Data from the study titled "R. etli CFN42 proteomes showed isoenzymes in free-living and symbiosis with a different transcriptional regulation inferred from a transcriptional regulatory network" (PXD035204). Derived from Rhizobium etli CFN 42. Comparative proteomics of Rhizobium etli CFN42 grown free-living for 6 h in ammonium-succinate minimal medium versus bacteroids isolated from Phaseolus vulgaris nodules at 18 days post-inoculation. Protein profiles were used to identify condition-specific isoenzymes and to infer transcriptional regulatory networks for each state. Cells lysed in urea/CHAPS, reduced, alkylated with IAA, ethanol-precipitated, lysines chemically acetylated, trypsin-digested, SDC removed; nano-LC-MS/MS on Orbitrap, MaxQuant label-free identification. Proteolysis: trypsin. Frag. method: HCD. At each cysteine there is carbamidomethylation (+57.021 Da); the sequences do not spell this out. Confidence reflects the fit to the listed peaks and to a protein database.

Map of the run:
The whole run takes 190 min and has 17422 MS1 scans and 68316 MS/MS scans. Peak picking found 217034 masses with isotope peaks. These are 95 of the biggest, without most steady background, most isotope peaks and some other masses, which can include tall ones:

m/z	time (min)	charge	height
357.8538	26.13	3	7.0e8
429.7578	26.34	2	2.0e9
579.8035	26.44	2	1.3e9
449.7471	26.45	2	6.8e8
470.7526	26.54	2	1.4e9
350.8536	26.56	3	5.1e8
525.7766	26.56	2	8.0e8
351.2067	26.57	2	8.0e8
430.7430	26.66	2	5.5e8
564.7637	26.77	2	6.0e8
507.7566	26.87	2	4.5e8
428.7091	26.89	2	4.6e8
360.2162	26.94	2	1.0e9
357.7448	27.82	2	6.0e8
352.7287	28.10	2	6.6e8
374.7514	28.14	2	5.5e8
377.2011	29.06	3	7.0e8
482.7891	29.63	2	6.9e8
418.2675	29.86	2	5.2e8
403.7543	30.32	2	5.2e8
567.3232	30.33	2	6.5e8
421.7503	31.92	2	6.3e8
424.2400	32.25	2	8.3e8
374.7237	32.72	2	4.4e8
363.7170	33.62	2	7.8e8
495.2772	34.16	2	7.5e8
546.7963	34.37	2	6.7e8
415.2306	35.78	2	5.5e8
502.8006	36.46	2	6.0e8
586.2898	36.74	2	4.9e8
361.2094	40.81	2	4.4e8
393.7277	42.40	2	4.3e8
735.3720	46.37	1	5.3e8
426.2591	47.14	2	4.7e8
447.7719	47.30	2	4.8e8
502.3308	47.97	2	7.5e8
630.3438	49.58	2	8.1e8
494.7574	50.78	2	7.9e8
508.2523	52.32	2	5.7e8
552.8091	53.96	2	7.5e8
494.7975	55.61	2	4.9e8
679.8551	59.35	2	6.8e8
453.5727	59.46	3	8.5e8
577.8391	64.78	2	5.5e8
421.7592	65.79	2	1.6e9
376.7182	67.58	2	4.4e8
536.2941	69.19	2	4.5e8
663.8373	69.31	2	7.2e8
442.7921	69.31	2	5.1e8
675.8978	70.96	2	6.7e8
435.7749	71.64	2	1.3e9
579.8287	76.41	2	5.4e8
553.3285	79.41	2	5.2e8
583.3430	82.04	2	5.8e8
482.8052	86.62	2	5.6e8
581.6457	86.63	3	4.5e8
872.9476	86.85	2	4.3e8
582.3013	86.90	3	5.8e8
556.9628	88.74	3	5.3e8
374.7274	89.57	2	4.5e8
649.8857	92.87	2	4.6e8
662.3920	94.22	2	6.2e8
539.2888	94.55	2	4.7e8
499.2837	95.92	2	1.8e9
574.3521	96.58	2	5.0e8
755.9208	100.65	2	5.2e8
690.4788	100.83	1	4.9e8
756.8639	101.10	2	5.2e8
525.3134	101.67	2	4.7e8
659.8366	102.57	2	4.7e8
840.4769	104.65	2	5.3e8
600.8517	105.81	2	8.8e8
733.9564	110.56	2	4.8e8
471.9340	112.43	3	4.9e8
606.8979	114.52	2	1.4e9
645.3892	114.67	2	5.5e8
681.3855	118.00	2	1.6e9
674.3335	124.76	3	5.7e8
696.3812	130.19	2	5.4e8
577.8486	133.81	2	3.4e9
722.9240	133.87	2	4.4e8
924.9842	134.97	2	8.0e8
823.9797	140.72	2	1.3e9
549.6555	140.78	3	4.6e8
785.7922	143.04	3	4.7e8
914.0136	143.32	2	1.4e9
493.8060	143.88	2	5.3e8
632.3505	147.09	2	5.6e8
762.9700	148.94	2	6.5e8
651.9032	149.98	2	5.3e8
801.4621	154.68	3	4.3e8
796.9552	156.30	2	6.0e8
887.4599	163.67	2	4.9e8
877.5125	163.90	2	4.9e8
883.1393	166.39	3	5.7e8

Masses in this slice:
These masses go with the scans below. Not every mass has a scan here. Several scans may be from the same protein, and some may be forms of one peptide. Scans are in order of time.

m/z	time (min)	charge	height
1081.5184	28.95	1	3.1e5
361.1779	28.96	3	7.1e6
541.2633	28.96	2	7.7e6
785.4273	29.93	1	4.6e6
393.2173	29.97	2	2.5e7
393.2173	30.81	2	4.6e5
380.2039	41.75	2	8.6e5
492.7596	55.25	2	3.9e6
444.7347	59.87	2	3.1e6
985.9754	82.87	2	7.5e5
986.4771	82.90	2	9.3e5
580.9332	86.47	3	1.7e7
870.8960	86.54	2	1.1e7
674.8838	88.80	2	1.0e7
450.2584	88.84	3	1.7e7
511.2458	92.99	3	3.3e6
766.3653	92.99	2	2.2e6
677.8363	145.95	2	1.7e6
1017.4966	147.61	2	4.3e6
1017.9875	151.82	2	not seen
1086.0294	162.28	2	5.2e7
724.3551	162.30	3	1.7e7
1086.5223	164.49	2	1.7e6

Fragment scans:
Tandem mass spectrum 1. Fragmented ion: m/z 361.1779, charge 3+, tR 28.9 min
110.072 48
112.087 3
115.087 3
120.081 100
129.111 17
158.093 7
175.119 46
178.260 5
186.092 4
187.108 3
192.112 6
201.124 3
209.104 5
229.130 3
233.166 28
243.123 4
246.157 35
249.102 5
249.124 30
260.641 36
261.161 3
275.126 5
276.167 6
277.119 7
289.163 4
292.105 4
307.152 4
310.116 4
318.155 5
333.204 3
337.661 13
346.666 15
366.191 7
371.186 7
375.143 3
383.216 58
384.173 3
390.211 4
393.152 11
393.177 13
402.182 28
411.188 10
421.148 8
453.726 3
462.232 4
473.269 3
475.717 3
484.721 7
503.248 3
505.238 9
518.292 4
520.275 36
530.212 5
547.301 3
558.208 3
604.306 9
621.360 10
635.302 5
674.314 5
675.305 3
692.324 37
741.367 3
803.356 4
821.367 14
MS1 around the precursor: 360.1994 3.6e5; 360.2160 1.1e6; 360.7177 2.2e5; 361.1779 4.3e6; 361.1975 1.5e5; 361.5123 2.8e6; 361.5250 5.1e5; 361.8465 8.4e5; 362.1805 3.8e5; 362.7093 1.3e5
Ions assigned: [(175.12, "y1"), (246.16, "y2"), (383.22, "y3"), (192.11, "y3^2"), (520.28, "y4"), (260.64, "y4^2"), (635.30, "y5"), (318.16, "y5^2"), (692.32, "y6"), (346.67, "y6^2"), (821.37, "y7"), (411.19, "y7^2"), (484.72, "y8^2"), (261.16, "b2"), (158.09, "y1-NH3"), (229.13, "y2-NH3"), (366.19, "y3-NH3"), (503.25, "y4-NH3"), (674.31, "y6-H2O"), (337.66, "y6-H2O^2"), (803.36, "y7-H2O"), (402.18, "y7-H2O^2"), (475.72, "y8-H2O^2"), (233.17, "a2"), (209.10, "HA internal"), (249.12, "FE-CO internal"), (275.13, "HH internal"), (277.12, "FE internal"), (310.12, "GDH internal"), (110.07, "immonium H"), (112.09, "immonium R-NH3"), (120.08, "immonium F")]
Matches:
1. LFEGDHHAR, high
Protein: Ribosomal RNA large subunit methyltransferase J (rlmJ, Q2KA50)

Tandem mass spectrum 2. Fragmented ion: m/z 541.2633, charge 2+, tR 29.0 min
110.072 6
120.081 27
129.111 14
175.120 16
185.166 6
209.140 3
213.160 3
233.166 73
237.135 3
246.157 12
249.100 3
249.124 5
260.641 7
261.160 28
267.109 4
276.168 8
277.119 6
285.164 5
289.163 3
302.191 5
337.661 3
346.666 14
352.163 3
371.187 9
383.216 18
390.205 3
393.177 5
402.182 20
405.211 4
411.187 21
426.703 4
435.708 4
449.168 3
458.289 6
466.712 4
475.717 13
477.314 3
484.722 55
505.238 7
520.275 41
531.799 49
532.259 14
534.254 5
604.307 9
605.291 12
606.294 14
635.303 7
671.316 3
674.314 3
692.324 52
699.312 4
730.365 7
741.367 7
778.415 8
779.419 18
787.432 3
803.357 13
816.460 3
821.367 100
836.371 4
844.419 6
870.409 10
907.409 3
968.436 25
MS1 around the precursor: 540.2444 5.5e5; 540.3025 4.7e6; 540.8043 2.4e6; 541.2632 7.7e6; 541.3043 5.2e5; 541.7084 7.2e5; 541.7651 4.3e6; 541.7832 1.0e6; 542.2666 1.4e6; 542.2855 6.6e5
The same neutral mass as scan 1, in a different charge state and at about the same time. The peaks in common include that scan's y4, y4^2, y5, y6, y6^2, y7, y7^2 and y8^2.
Ions assigned: [(175.12, "y1"), (246.16, "y2"), (383.22, "y3"), (520.28, "y4"), (260.64, "y4^2"), (635.30, "y5"), (692.32, "y6"), (346.67, "y6^2"), (821.37, "y7"), (411.19, "y7^2"), (968.44, "y8"), (484.72, "y8^2"), (261.16, "b2"), (390.21, "b3"), (699.31, "b6"), (836.37, "b7"), (907.41, "b8"), (674.31, "y6-H2O"), (337.66, "y6-H2O^2"), (803.36, "y7-H2O"), (402.18, "y7-H2O^2"), (475.72, "y8-H2O^2"), (233.17, "a2"), (671.32, "a6"), (532.26, "prec-H2O^2"), (249.12, "FE-CO internal"), (277.12, "FE internal"), (449.17, "FEGD internal"), (110.07, "immonium H"), (120.08, "immonium F")]
Matches:
1. LFEGDHHAR, high
Protein: Ribosomal RNA large subunit methyltransferase J (rlmJ, Q2KA50)

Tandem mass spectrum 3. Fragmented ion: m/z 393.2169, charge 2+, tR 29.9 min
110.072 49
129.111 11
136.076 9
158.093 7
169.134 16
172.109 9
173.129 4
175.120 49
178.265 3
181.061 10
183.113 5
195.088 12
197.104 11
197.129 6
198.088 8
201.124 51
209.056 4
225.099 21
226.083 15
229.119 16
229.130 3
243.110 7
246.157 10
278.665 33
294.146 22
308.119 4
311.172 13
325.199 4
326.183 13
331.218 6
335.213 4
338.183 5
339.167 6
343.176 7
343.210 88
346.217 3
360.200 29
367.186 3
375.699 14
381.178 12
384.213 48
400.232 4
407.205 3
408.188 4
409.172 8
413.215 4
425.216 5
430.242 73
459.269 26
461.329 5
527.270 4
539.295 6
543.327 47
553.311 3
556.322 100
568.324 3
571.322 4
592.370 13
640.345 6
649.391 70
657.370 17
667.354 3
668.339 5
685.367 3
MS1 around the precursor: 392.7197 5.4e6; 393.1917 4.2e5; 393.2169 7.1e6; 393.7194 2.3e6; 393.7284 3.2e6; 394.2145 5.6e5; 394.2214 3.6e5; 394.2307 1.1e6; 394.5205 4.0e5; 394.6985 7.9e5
Ions assigned: [(175.12, "y1"), (246.16, "y2"), (343.21, "y3"), (430.24, "y4"), (543.33, "y5"), (657.37, "y6"), (243.11, "b2"), (158.09, "y1-NH3"), (229.13, "y2-NH3"), (325.20, "y3-H2O"), (326.18, "y3-NH3"), (413.22, "y4-NH3"), (640.35, "y6-NH3"), (225.10, "b2-H2O"), (226.08, "b2-NH3"), (338.18, "b3-H2O"), (339.17, "b3-NH3"), (425.22, "b4-H2O"), (384.21, "prec-H2O^2")]
Matches:
1. QNLSPAR, high
Protein: Transketolase (tkt, Q2K4I5)

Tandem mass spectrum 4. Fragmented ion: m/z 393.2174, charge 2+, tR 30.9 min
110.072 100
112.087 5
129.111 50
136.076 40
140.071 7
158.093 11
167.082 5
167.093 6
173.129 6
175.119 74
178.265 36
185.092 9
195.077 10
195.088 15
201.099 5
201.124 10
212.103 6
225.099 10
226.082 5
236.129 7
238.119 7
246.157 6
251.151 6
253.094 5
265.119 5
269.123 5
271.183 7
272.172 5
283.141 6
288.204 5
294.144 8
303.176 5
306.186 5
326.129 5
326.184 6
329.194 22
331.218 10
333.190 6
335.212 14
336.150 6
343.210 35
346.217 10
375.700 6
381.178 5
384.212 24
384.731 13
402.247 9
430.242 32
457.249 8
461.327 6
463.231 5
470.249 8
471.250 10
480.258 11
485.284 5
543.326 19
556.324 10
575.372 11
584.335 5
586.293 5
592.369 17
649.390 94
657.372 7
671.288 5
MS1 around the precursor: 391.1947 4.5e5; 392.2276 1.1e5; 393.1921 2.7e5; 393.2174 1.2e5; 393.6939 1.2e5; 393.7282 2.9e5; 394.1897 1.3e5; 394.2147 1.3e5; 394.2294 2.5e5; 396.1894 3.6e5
Same precursor as scan 3. The peaks in common include that scan's y1, y2, y3, y4, y5 and y6.
Ions assigned: [(175.12, "y1"), (246.16, "y2"), (343.21, "y3"), (430.24, "y4"), (543.33, "y5"), (657.37, "y6"), (158.09, "y1-NH3"), (326.18, "y3-NH3"), (225.10, "b2-H2O"), (226.08, "b2-NH3"), (384.21, "prec-H2O^2"), (112.09, "immonium R-NH3")]
Matches:
1. QNLSPAR, high
Protein: Transketolase (tkt, Q2K4I5)

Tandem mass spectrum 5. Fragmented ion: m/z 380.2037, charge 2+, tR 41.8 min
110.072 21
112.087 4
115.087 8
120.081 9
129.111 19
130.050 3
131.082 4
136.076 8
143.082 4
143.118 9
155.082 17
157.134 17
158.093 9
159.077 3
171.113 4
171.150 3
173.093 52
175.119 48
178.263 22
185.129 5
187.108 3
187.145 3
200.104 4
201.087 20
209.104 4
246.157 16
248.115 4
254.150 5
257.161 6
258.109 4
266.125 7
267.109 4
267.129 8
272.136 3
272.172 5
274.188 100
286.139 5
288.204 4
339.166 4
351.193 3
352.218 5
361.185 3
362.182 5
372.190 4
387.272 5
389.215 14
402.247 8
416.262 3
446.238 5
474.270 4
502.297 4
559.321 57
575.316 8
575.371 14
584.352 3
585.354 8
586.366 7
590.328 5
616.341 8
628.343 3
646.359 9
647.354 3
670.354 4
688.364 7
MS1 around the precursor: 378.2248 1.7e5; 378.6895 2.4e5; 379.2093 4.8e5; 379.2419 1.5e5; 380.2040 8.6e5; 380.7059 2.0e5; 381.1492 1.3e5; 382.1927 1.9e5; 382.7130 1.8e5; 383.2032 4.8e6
Ions assigned: [(175.12, "y1"), (274.19, "y2"), (389.22, "y3"), (502.30, "y4"), (559.32, "y5"), (688.36, "y6"), (201.09, "b2"), (258.11, "b3"), (158.09, "y1-NH3"), (257.16, "y2-NH3"), (372.19, "y3-NH3"), (670.35, "y6-H2O"), (173.09, "a2"), (143.12, "GL-CO internal"), (171.11, "GL internal"), (286.14, "GLD internal"), (112.09, "immonium R-NH3")]
Matches:
1. AEGLDVR, fairly high
Protein: Hypothetical conserved protein (RHE_PE00045, Q2K039)

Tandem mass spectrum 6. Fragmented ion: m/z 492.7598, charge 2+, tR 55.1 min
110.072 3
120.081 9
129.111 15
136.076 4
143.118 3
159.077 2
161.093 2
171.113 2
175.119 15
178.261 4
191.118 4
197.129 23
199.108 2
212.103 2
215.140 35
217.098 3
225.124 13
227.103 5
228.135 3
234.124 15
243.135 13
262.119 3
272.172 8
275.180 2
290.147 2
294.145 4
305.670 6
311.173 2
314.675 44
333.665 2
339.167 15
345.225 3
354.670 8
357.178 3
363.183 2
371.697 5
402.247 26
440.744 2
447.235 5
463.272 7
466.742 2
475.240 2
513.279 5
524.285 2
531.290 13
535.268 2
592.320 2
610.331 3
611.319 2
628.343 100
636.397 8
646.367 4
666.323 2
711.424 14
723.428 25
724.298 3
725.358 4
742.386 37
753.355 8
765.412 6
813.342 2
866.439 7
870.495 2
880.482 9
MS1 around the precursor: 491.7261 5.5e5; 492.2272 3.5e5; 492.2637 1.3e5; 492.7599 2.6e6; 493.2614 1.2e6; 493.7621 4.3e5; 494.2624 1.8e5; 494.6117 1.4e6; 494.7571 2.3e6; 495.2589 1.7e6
Ions assigned: [(175.12, "y1"), (345.23, "y3"), (402.25, "y4"), (531.29, "y5"), (628.34, "y6"), (314.68, "y6^2"), (742.39, "y7"), (371.70, "y7^2"), (243.14, "b2"), (357.18, "b3"), (513.28, "y5-H2O"), (610.33, "y6-H2O"), (611.32, "y6-NH3"), (305.67, "y6-H2O^2"), (725.36, "y7-NH3"), (363.18, "y7-NH3^2"), (225.12, "b2-H2O"), (339.17, "b3-H2O"), (215.14, "a2"), (143.12, "GI-CO internal"), (171.11, "GI internal"), (199.11, "PE-CO internal"), (212.10, "NP internal"), (227.10, "PE internal"), (228.14, "LN internal")]
Matches:
1. ELNPEGGIR, medium
2. ELNPEGGLR, very low
The sequence fits with Ile and with Leu.
Protein: Ribosomal RNA large subunit methyltransferase J (rlmJ, Q2KA50)

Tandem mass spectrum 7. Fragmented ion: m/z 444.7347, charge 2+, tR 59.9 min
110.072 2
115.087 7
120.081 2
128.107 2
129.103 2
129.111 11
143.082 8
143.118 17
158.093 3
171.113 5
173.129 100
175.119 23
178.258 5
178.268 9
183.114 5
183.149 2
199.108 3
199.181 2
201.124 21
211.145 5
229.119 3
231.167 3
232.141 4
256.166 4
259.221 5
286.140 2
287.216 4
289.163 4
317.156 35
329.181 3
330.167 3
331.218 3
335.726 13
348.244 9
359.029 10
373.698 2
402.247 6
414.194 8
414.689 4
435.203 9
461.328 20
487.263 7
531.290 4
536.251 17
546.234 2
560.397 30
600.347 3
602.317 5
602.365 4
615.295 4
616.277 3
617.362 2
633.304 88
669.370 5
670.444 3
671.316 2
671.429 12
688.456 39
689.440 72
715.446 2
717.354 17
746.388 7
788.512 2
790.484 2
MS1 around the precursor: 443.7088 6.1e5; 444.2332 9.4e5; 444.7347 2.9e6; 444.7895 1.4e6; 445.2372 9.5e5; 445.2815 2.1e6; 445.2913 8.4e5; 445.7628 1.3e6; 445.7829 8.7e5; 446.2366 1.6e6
Ions assigned: [(175.12, "y1"), (435.20, "y3"), (536.25, "y4"), (633.30, "y5"), (317.16, "y5^2"), (746.39, "y6"), (373.70, "y6^2"), (143.08, "b2"), (256.17, "b3"), (158.09, "y1-NH3"), (615.30, "y5-H2O"), (616.28, "y5-NH3"), (115.09, "a2")]
Matches:
1. AALPTMER, high
Protein: Hypothetical conserved protein (RHE_CH02282, Q2K7X4)

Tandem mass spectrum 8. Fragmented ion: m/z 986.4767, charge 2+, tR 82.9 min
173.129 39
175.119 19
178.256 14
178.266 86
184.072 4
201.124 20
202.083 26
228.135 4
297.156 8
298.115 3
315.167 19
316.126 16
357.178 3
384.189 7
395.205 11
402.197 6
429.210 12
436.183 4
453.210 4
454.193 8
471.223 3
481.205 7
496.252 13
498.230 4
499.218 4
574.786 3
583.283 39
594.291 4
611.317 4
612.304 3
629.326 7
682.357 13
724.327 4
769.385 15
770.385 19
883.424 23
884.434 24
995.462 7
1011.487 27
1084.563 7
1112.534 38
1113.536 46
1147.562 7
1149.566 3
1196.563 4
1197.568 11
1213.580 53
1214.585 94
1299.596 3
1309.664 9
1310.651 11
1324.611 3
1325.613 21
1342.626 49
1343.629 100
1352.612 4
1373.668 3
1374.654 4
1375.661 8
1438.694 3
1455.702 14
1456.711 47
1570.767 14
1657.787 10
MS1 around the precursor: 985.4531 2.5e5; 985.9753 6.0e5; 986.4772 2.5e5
Ions assigned: [(175.12, "y1"), (395.21, "y3"), (496.25, "y4"), (583.28, "y5"), (682.36, "y6"), (769.39, "y7"), (883.42, "y8"), (1011.49, "y9"), (1112.53, "y10"), (1213.58, "y11"), (1342.63, "y12"), (1455.70, "y13"), (201.12, "b2"), (315.17, "b3"), (402.20, "b4"), (629.33, "b6"), (1196.56, "y11-NH3"), (1324.61, "y12-H2O"), (1438.69, "y13-NH3"), (297.16, "b3-H2O"), (384.19, "b4-H2O"), (498.23, "b5-H2O"), (499.22, "b5-NH3"), (611.32, "b6-H2O"), (612.30, "b6-NH3"), (173.13, "a2"), (184.07, "NS-H2O internal"), (202.08, "NS internal"), (228.14, "IN internal"), (298.12, "NSN-H2O internal"), (316.13, "NSN internal"), (357.18, "NLE internal"), (429.21, "INSN internal"), (770.39, "y7 13C"), (884.43, "y8 13C"), (1113.54, "y10 13C"), (1197.57, "y11-NH3 13C"), (1214.59, "y11 13C"), (1325.61, "y12-H2O 13C"), (1343.63, "y12 13C"), (1456.71, "y13 13C")]
Matches:
1. SINSNLETTQNSVSTGYR picked at isotope +1, high
Protein: Flagellin (flaCe, Q2K133)

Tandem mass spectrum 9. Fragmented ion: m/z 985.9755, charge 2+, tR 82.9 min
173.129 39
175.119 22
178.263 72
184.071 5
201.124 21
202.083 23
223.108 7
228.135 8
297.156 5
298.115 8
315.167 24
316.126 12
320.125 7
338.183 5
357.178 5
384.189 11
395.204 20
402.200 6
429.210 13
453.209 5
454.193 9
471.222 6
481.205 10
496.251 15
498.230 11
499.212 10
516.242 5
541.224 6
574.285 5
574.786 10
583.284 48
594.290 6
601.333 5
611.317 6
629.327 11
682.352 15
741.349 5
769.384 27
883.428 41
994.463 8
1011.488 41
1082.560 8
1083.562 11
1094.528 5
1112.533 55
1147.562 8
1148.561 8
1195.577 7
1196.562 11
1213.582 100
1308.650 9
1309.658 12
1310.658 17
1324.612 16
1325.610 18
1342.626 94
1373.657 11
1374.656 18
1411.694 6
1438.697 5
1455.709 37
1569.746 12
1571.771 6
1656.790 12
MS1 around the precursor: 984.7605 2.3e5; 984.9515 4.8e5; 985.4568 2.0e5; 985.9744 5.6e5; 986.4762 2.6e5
Ions assigned: [(175.12, "y1"), (338.18, "y2"), (395.20, "y3"), (496.25, "y4"), (583.28, "y5"), (682.35, "y6"), (769.38, "y7"), (883.43, "y8"), (1011.49, "y9"), (1112.53, "y10"), (1213.58, "y11"), (1342.63, "y12"), (1455.71, "y13"), (1569.75, "y14"), (1656.79, "y15"), (201.12, "b2"), (315.17, "b3"), (402.20, "b4"), (516.24, "b5"), (629.33, "b6"), (994.46, "y9-NH3"), (1094.53, "y10-H2O"), (1195.58, "y11-H2O"), (1196.56, "y11-NH3"), (1324.61, "y12-H2O"), (1325.61, "y12-NH3"), (297.16, "b3-H2O"), (384.19, "b4-H2O"), (498.23, "b5-H2O"), (499.21, "b5-NH3"), (611.32, "b6-H2O"), (741.35, "b7-NH3"), (173.13, "a2"), (601.33, "a6"), (184.07, "NS-H2O internal"), (202.08, "NS internal"), (228.14, "IN internal"), (298.12, "NSN-H2O internal"), (316.13, "NSN internal"), (357.18, "NLE internal"), (429.21, "INSN internal")]
Matches:
1. SINSNLETTQNSVSTGYR, high
Protein: Flagellin (flaCe, Q2K133)

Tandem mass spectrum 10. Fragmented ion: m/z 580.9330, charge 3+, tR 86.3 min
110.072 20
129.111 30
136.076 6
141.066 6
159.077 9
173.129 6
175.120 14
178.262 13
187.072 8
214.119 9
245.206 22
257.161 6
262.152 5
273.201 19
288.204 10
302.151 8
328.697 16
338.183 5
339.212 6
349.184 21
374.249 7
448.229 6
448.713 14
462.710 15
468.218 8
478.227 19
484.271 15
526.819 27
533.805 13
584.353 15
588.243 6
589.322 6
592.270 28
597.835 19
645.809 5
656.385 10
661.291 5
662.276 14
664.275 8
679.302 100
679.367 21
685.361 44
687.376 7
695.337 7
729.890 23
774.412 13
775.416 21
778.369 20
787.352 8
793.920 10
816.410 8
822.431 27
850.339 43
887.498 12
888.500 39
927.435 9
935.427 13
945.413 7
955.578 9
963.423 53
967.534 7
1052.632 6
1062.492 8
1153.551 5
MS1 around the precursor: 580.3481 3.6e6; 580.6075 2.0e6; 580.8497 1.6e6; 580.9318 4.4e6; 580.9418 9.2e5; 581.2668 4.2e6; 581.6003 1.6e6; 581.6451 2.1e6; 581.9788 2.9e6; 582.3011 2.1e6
Ions assigned: [(175.12, "y1"), (262.15, "y2"), (349.18, "y3"), (478.23, "y4"), (592.27, "y5"), (679.30, "y6"), (778.37, "y7"), (1153.55, "y10"), (645.81, "y11^2"), (187.07, "b2"), (588.24, "b5"), (850.34, "b7"), (963.42, "b8"), (1062.49, "b9"), (661.29, "y6-H2O"), (662.28, "y6-NH3"), (945.41, "b8-H2O"), (159.08, "a2"), (935.43, "a8"), (110.07, "immonium H"), (136.08, "immonium Y")]
Matches:
1. GETYHFDIVSNESSR, high
Protein: 6,7-dimethyl-8-ribityllumazine synthase (ribH1, Q2KA08)

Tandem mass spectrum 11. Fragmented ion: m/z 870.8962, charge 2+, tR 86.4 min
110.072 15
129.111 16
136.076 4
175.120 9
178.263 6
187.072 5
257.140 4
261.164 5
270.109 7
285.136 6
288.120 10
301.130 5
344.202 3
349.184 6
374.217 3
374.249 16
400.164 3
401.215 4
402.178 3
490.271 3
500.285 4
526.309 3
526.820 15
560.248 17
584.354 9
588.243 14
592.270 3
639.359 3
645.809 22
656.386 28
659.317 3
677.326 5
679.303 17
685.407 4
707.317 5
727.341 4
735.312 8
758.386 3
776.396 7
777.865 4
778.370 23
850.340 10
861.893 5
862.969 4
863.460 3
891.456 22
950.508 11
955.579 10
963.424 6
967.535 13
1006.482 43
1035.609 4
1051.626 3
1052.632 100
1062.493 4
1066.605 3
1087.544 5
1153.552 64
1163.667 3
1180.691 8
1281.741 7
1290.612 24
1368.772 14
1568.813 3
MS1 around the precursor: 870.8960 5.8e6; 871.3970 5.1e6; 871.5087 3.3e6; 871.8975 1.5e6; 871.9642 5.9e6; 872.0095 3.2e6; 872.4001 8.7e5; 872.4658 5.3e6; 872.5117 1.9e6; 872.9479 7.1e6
The same neutral mass as scan 10, at another charge and at about the same time. The peaks in common include that scan's b9, y1, y3, y5, y6, y7, y10 and y11^2.
Ions assigned: [(175.12, "y1"), (349.18, "y3"), (592.27, "y5"), (679.30, "y6"), (778.37, "y7"), (891.46, "y8"), (1006.48, "y9"), (1153.55, "y10"), (1290.61, "y11"), (645.81, "y11^2"), (727.34, "y12^2"), (777.87, "y13^2"), (187.07, "b2"), (288.12, "b3"), (588.24, "b5"), (735.31, "b6"), (850.34, "b7"), (963.42, "b8"), (1062.49, "b9"), (270.11, "b3-H2O"), (560.25, "a5"), (707.32, "a6"), (861.89, "prec-H2O^2"), (257.14, "HF-CO internal"), (285.14, "HF internal"), (301.13, "YH internal"), (400.16, "HFD internal"), (402.18, "TYH internal"), (110.07, "immonium H"), (136.08, "immonium Y")]
Matches:
1. GETYHFDIVSNESSR, high
Protein: 6,7-dimethyl-8-ribityllumazine synthase (ribH1, Q2KA08)

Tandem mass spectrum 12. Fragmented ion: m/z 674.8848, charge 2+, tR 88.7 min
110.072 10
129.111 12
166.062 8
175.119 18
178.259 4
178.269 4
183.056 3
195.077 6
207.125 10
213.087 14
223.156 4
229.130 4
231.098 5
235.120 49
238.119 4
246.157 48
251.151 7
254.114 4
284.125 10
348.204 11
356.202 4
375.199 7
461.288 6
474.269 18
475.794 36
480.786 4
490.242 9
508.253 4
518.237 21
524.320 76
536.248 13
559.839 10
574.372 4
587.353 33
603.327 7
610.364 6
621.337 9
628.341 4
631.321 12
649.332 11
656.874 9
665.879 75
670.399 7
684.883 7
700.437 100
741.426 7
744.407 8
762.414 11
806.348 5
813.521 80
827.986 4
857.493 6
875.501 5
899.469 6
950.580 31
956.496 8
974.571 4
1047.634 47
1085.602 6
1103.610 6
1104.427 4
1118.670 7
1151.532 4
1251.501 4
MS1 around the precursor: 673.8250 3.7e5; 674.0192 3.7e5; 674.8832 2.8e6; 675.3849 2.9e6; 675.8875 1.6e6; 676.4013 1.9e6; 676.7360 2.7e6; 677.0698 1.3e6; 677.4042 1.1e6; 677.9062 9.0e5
Ions assigned: [(175.12, "y1"), (246.16, "y2"), (375.20, "y3"), (474.27, "y4"), (587.35, "y5"), (700.44, "y6"), (813.52, "y7"), (950.58, "y8"), (475.79, "y8^2"), (1047.63, "y9"), (524.32, "y9^2"), (1118.67, "y10"), (559.84, "y10^2"), (610.36, "y11^2"), (231.10, "b2"), (536.25, "b5"), (649.33, "b6"), (762.41, "b7"), (875.50, "b8"), (974.57, "b9"), (1103.61, "b10"), (229.13, "y2-NH3"), (213.09, "b2-H2O"), (284.13, "b3-H2O"), (518.24, "b5-H2O"), (631.32, "b6-H2O"), (744.41, "b7-H2O"), (857.49, "b8-H2O"), (1085.60, "b10-H2O"), (508.25, "a5"), (621.34, "a6"), (665.88, "prec-H2O^2"), (207.13, "PH-CO internal"), (223.16, "HI-CO internal"), (235.12, "PH internal"), (251.15, "HI internal"), (348.20, "PHI internal"), (461.29, "PHIL internal"), (574.37, "PHILI internal"), (110.07, "immonium H")]
Matches:
1. ETAPHILIVEAR, high
Protein: 6,7-dimethyl-8-ribityllumazine synthase (ribH1, Q2KA08)

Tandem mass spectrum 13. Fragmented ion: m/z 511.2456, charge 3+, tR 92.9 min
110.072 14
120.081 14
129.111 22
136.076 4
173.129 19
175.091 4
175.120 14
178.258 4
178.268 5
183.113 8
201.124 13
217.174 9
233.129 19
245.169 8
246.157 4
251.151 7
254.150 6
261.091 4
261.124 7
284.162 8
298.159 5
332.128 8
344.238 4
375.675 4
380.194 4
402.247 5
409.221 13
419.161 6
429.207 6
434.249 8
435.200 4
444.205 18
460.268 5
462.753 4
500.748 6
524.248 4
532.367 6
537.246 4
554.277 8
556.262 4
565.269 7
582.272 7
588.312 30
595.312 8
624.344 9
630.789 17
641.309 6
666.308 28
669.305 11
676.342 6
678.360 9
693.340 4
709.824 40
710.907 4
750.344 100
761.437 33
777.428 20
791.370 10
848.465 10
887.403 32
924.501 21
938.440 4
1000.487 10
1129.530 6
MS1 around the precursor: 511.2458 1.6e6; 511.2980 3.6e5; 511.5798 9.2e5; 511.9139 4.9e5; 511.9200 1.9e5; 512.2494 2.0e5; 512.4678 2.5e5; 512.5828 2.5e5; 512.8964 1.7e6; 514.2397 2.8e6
Ions assigned: [(175.12, "y1"), (246.16, "y2"), (409.22, "y3"), (524.25, "y4"), (750.34, "y6"), (375.68, "y6^2"), (887.40, "y7"), (444.21, "y7^2"), (1000.49, "y8"), (500.75, "y8^2"), (1129.53, "y9"), (565.27, "y9^2"), (630.79, "y10^2"), (666.31, "y11^2"), (709.82, "y12^2"), (201.12, "b2"), (435.20, "y7-H2O^2"), (556.26, "y9-H2O^2"), (183.11, "b2-H2O"), (254.15, "b3-H2O"), (173.13, "a2"), (251.15, "LH internal"), (261.09, "ME internal"), (332.13, "AME internal"), (380.19, "ELH internal"), (419.16, "SAME internal"), (110.07, "immonium H"), (136.08, "immonium Y")]
Matches:
1. LSAMELHPEDYAR, high
Protein: Ribosomal RNA large subunit methyltransferase J (rlmJ, Q2KA50)

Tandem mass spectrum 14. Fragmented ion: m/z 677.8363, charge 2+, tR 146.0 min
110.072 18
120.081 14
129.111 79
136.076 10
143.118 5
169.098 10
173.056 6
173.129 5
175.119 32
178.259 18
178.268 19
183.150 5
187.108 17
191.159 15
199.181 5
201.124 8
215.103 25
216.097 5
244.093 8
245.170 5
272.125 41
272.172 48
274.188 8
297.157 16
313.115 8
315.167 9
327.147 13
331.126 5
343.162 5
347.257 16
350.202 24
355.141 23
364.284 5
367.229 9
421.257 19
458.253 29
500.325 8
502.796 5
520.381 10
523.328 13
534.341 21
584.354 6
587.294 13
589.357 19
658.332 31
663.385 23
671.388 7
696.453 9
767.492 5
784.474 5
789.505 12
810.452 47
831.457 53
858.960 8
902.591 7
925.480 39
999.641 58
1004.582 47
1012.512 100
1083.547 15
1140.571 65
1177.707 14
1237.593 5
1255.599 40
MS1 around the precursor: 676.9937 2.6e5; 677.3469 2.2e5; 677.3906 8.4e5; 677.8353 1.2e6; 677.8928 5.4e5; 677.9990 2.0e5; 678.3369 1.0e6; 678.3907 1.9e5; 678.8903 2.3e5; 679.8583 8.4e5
Ions assigned: [(175.12, "y1"), (274.19, "y2"), (421.26, "y3"), (534.34, "y4"), (663.39, "y5"), (810.45, "y6"), (925.48, "y7"), (1012.51, "y8"), (1083.55, "y9"), (1140.57, "y10"), (1255.60, "y11"), (215.10, "b2"), (272.13, "b3"), (343.16, "b4"), (1237.59, "y11-H2O"), (187.11, "a2"), (315.17, "a4"), (173.06, "DG internal"), (216.10, "GAS internal"), (244.09, "DGA internal"), (331.13, "DGAS internal"), (120.08, "immonium F")]
Matches:
1. VDGASDFEIFVR, high
Protein: Alpha-glucoside ABC transporter, permease protein (aglG, Q2KCC2)

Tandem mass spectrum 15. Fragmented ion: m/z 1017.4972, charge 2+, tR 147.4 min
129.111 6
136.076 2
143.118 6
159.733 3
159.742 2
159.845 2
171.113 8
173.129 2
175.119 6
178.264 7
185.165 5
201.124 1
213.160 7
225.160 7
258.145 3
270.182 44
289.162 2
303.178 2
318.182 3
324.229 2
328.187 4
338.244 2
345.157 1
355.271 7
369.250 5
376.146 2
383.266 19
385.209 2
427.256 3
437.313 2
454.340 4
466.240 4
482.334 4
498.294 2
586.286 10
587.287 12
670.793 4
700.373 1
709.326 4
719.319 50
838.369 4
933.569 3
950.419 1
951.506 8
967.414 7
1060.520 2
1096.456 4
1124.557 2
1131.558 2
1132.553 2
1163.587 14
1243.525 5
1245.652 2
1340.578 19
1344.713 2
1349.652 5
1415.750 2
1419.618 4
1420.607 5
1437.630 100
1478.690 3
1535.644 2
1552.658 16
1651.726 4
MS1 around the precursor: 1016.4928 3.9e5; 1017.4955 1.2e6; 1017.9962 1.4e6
Ions assigned: [(175.12, "y1"), (303.18, "y2"), (466.24, "y3"), (709.33, "y5"), (838.37, "y6"), (967.41, "y7"), (1096.46, "y8"), (1243.53, "y9"), (1340.58, "y10"), (670.79, "y10^2"), (1437.63, "y11"), (719.32, "y11^2"), (1552.66, "y12"), (1651.73, "y13"), (171.11, "b2"), (270.18, "b3"), (383.27, "b4"), (482.33, "b5"), (1419.62, "y11-H2O"), (1420.61, "y11-NH3"), (1535.64, "y12-NH3"), (143.12, "a2"), (355.27, "a4"), (454.34, "a5"), (185.17, "IV-CO internal"), (213.16, "IV internal"), (328.19, "LVD internal"), (427.26, "VLVD internal"), (136.08, "immonium Y")]
Matches:
1. GIVLVDPPFEEENEYQR, high
Protein: Ribosomal RNA large subunit methyltransferase J (rlmJ, Q2KA50)

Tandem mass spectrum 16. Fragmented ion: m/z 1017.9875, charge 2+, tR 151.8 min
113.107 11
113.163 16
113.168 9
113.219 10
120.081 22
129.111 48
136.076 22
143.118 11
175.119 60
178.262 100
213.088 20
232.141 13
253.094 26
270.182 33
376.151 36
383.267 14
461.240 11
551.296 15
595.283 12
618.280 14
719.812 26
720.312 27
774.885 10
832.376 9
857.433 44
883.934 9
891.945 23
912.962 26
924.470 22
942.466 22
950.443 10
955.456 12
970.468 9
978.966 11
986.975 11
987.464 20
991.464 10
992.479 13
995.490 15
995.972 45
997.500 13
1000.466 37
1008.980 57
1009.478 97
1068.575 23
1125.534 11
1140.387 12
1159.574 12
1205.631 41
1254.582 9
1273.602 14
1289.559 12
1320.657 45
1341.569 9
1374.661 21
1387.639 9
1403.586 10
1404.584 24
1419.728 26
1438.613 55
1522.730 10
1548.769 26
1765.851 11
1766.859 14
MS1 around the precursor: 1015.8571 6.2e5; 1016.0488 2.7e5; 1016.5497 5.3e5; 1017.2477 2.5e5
Ions assigned: [(175.12, "y1"), (595.28, "y4"), (1341.57, "y10"), (1438.61, "y11"), (719.81, "y11^2"), (270.18, "b3"), (383.27, "b4"), (143.12, "a2"), (1008.98, "prec-H2O^2"), (1009.48, "prec-NH3^2"), (120.08, "immonium F"), (136.08, "immonium Y"), (720.31, "y11^2 13C")]
Matches:
1. GIVLVDPPFEEEDEYQR, fairly high
Protein: Ribosomal RNA large subunit methyltransferase J (rlmJ, Q2KA50) (or a close relative)

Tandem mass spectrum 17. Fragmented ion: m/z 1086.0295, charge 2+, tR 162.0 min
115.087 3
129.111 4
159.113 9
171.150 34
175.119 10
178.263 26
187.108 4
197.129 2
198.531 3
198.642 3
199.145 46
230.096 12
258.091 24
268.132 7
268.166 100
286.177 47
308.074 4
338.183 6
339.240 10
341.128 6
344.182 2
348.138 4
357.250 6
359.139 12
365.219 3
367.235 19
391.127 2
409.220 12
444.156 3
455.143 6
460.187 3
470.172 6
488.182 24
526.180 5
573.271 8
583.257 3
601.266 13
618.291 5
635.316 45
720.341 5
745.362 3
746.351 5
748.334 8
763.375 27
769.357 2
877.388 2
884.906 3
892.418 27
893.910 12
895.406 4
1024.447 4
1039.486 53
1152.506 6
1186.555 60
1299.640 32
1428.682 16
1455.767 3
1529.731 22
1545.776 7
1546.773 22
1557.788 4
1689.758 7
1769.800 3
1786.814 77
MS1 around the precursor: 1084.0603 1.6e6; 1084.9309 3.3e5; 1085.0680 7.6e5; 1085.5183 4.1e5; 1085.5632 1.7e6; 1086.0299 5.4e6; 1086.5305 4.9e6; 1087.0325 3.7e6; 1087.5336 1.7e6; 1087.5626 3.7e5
Ions assigned: [(175.12, "y1"), (338.18, "y2"), (409.22, "y3"), (635.32, "y5"), (763.38, "y6"), (892.42, "y7"), (1039.49, "y8"), (1186.56, "y9"), (1299.64, "y10"), (1428.68, "y11"), (1529.73, "y12"), (1689.76, "y13"), (1786.81, "y14"), (893.91, "y14^2"), (199.15, "b2"), (286.18, "b3"), (618.29, "y5-NH3"), (745.36, "y6-H2O"), (746.35, "y6-NH3"), (1769.80, "y14-NH3"), (884.91, "y14-H2O^2"), (268.17, "b3-H2O"), (367.24, "b4-H2O"), (171.15, "a2"), (159.11, "VS-CO internal"), (187.11, "VS internal"), (197.13, "VP internal"), (230.10, "PC-CO internal"), (258.09, "PC internal"), (341.13, "PCT-H2O internal"), (344.18, "TEL internal"), (359.14, "PCT internal"), (391.13, "CTE internal"), (488.18, "PCTE internal"), (601.27, "PCTEL internal"), (748.33, "PCTELF internal")]
Matches:
1. VVSVPCTELFFEQPEAYR, high
Protein: Transketolase (tkt, Q2K4I5)

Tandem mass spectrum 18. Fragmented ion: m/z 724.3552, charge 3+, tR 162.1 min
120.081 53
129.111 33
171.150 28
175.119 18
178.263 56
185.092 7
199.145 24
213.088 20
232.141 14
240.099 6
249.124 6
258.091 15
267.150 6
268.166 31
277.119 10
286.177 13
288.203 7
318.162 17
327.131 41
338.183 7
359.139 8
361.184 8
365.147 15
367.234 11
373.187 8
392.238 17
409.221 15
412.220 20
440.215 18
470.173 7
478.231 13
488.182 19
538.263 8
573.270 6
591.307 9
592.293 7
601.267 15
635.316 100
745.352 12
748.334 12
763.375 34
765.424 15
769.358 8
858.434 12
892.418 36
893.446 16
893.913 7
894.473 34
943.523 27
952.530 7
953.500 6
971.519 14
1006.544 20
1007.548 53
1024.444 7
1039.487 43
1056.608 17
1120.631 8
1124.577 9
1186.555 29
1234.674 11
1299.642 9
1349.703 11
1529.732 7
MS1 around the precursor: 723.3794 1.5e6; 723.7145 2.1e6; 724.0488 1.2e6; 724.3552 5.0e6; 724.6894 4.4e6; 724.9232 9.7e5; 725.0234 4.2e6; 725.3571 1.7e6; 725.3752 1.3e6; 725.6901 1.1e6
Same neutral mass as scan 17, in a different charge state and at about the same time. Shared peaks include scan 17's y5, y6, y7, y8, y9, y10, y12 and y14^2.
Ions assigned: [(175.12, "y1"), (338.18, "y2"), (409.22, "y3"), (538.26, "y4"), (635.32, "y5"), (318.16, "y5^2"), (763.38, "y6"), (892.42, "y7"), (1039.49, "y8"), (1186.56, "y9"), (1299.64, "y10"), (1529.73, "y12"), (893.91, "y14^2"), (199.15, "b2"), (286.18, "b3"), (373.19, "y6-H2O^2"), (268.17, "b3-H2O"), (367.23, "b4-H2O"), (171.15, "a2"), (249.12, "FE-CO internal"), (258.09, "PC internal"), (277.12, "FE internal"), (359.14, "PCT internal"), (488.18, "PCTE internal"), (601.27, "PCTEL internal"), (748.33, "PCTELF internal"), (120.08, "immonium F")]
Matches:
1. VVSVPCTELFFEQPEAYR, high
Protein: Transketolase (tkt, Q2K4I5)

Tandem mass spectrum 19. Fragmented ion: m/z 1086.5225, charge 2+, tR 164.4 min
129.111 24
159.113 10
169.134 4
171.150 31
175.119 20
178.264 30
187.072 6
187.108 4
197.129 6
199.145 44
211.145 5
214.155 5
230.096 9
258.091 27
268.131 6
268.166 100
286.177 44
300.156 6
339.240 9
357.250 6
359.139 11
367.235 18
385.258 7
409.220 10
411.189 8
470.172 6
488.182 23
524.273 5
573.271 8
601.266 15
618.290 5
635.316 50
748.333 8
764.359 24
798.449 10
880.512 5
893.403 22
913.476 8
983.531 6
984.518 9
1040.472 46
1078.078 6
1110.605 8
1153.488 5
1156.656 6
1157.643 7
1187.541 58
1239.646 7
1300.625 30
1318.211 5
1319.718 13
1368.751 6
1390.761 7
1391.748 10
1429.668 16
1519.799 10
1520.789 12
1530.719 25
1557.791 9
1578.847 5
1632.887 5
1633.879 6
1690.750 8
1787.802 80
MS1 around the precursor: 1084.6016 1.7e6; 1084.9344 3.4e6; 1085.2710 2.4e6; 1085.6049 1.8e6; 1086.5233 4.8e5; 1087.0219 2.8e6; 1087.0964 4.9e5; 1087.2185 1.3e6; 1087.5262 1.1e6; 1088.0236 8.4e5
Compared with scan 17, this peptide measures about 0.99 Da heavier. Shared peaks include that scan's b2, b3, y1, y3 and y5. Moved by the same mass: that scan's y6 to 764.36, y7 to 893.40, y8 to 1040.47, y9 to 1187.54, y10 to 1300.63.
Ions assigned: [(175.12, "y1"), (409.22, "y3"), (635.32, "y5"), (764.36, "y6"), (893.40, "y7"), (1040.47, "y8"), (1187.54, "y9"), (1300.63, "y10"), (1429.67, "y11"), (1530.72, "y12"), (1690.75, "y13"), (1787.80, "y14"), (199.15, "b2"), (286.18, "b3"), (618.29, "y5-NH3"), (268.17, "b3-H2O"), (367.24, "b4-H2O"), (171.15, "a2"), (159.11, "VS-CO internal"), (169.13, "VP-CO internal"), (187.11, "VS internal"), (197.13, "VP internal"), (230.10, "PC-CO internal"), (258.09, "PC internal"), (359.14, "PCT internal"), (488.18, "PCTE internal"), (601.27, "PCTEL internal"), (748.33, "PCTELF internal")]
Matches:
1. VVSVPCTELFFEQ[Deamidated]PEAYR, high
Protein: Transketolase (tkt, Q2K4I5)

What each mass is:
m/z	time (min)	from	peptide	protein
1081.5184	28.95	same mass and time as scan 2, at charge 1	LFEGDHHAR	rlmJ
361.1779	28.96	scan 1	LFEGDHHAR	rlmJ
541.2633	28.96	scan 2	LFEGDHHAR	rlmJ
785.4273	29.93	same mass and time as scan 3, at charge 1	QNLSPAR	tkt
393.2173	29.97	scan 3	QNLSPAR	tkt
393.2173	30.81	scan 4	QNLSPAR	tkt
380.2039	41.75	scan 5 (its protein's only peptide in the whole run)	AEGLDVR	Hypothetical conserved protein (Q2K039) (rests on one peptide)
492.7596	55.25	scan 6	ELNPEGGIR (I or L uncertain)	rlmJ
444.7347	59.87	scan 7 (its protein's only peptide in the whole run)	AALPTMER	Hypothetical conserved protein (Q2K7X4) (rests on one peptide)
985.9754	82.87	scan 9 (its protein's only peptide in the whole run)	SINSNLETTQNSVSTGYR	flaCe (rests on one peptide)
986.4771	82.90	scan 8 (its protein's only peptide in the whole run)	SINSNLETTQNSVSTGYR picked at isotope +1	flaCe (rests on one peptide)
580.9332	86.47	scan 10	GETYHFDIVSNESSR	ribH1
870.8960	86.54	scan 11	GETYHFDIVSNESSR	ribH1
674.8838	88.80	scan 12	ETAPHILIVEAR	ribH1
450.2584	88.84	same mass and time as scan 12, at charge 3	ETAPHILIVEAR	ribH1
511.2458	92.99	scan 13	LSAMELHPEDYAR	rlmJ
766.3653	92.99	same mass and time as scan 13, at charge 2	LSAMELHPEDYAR	rlmJ
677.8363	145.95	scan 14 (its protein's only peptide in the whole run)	VDGASDFEIFVR	aglG (rests on one peptide)
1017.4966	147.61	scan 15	GIVLVDPPFEEENEYQR	rlmJ
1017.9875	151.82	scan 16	GIVLVDPPFEEEDEYQR	rlmJ (or a close relative)
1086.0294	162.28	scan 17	VVSVPCTELFFEQPEAYR	tkt
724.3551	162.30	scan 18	VVSVPCTELFFEQPEAYR	tkt
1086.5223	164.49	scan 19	VVSVPCTELFFEQ[Deamidated]PEAYR	tkt

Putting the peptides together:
- Scans 1, 2, 6, 13, 15 and 16: 5 peptides of Ribosomal RNA large subunit methyltransferase J (rlmJ, Q2KA50). These scans cover residues 89-97, 116-128, 132-140 and 161-177 of its 289 residues. 1 of the peptides could also come from a close relative.
- Scans 3, 4, 17, 18 and 19: 2 peptides of Transketolase (tkt, Q2K4I5). These scans cover residues 508-514 and 566-583 of its 648 residues.
- Scans 10, 11 and 12: 2 peptides of 6,7-dimethyl-8-ribityllumazine synthase (ribH1, Q2KA08). These scans cover residues 4-15 and 80-94 of its 151 residues.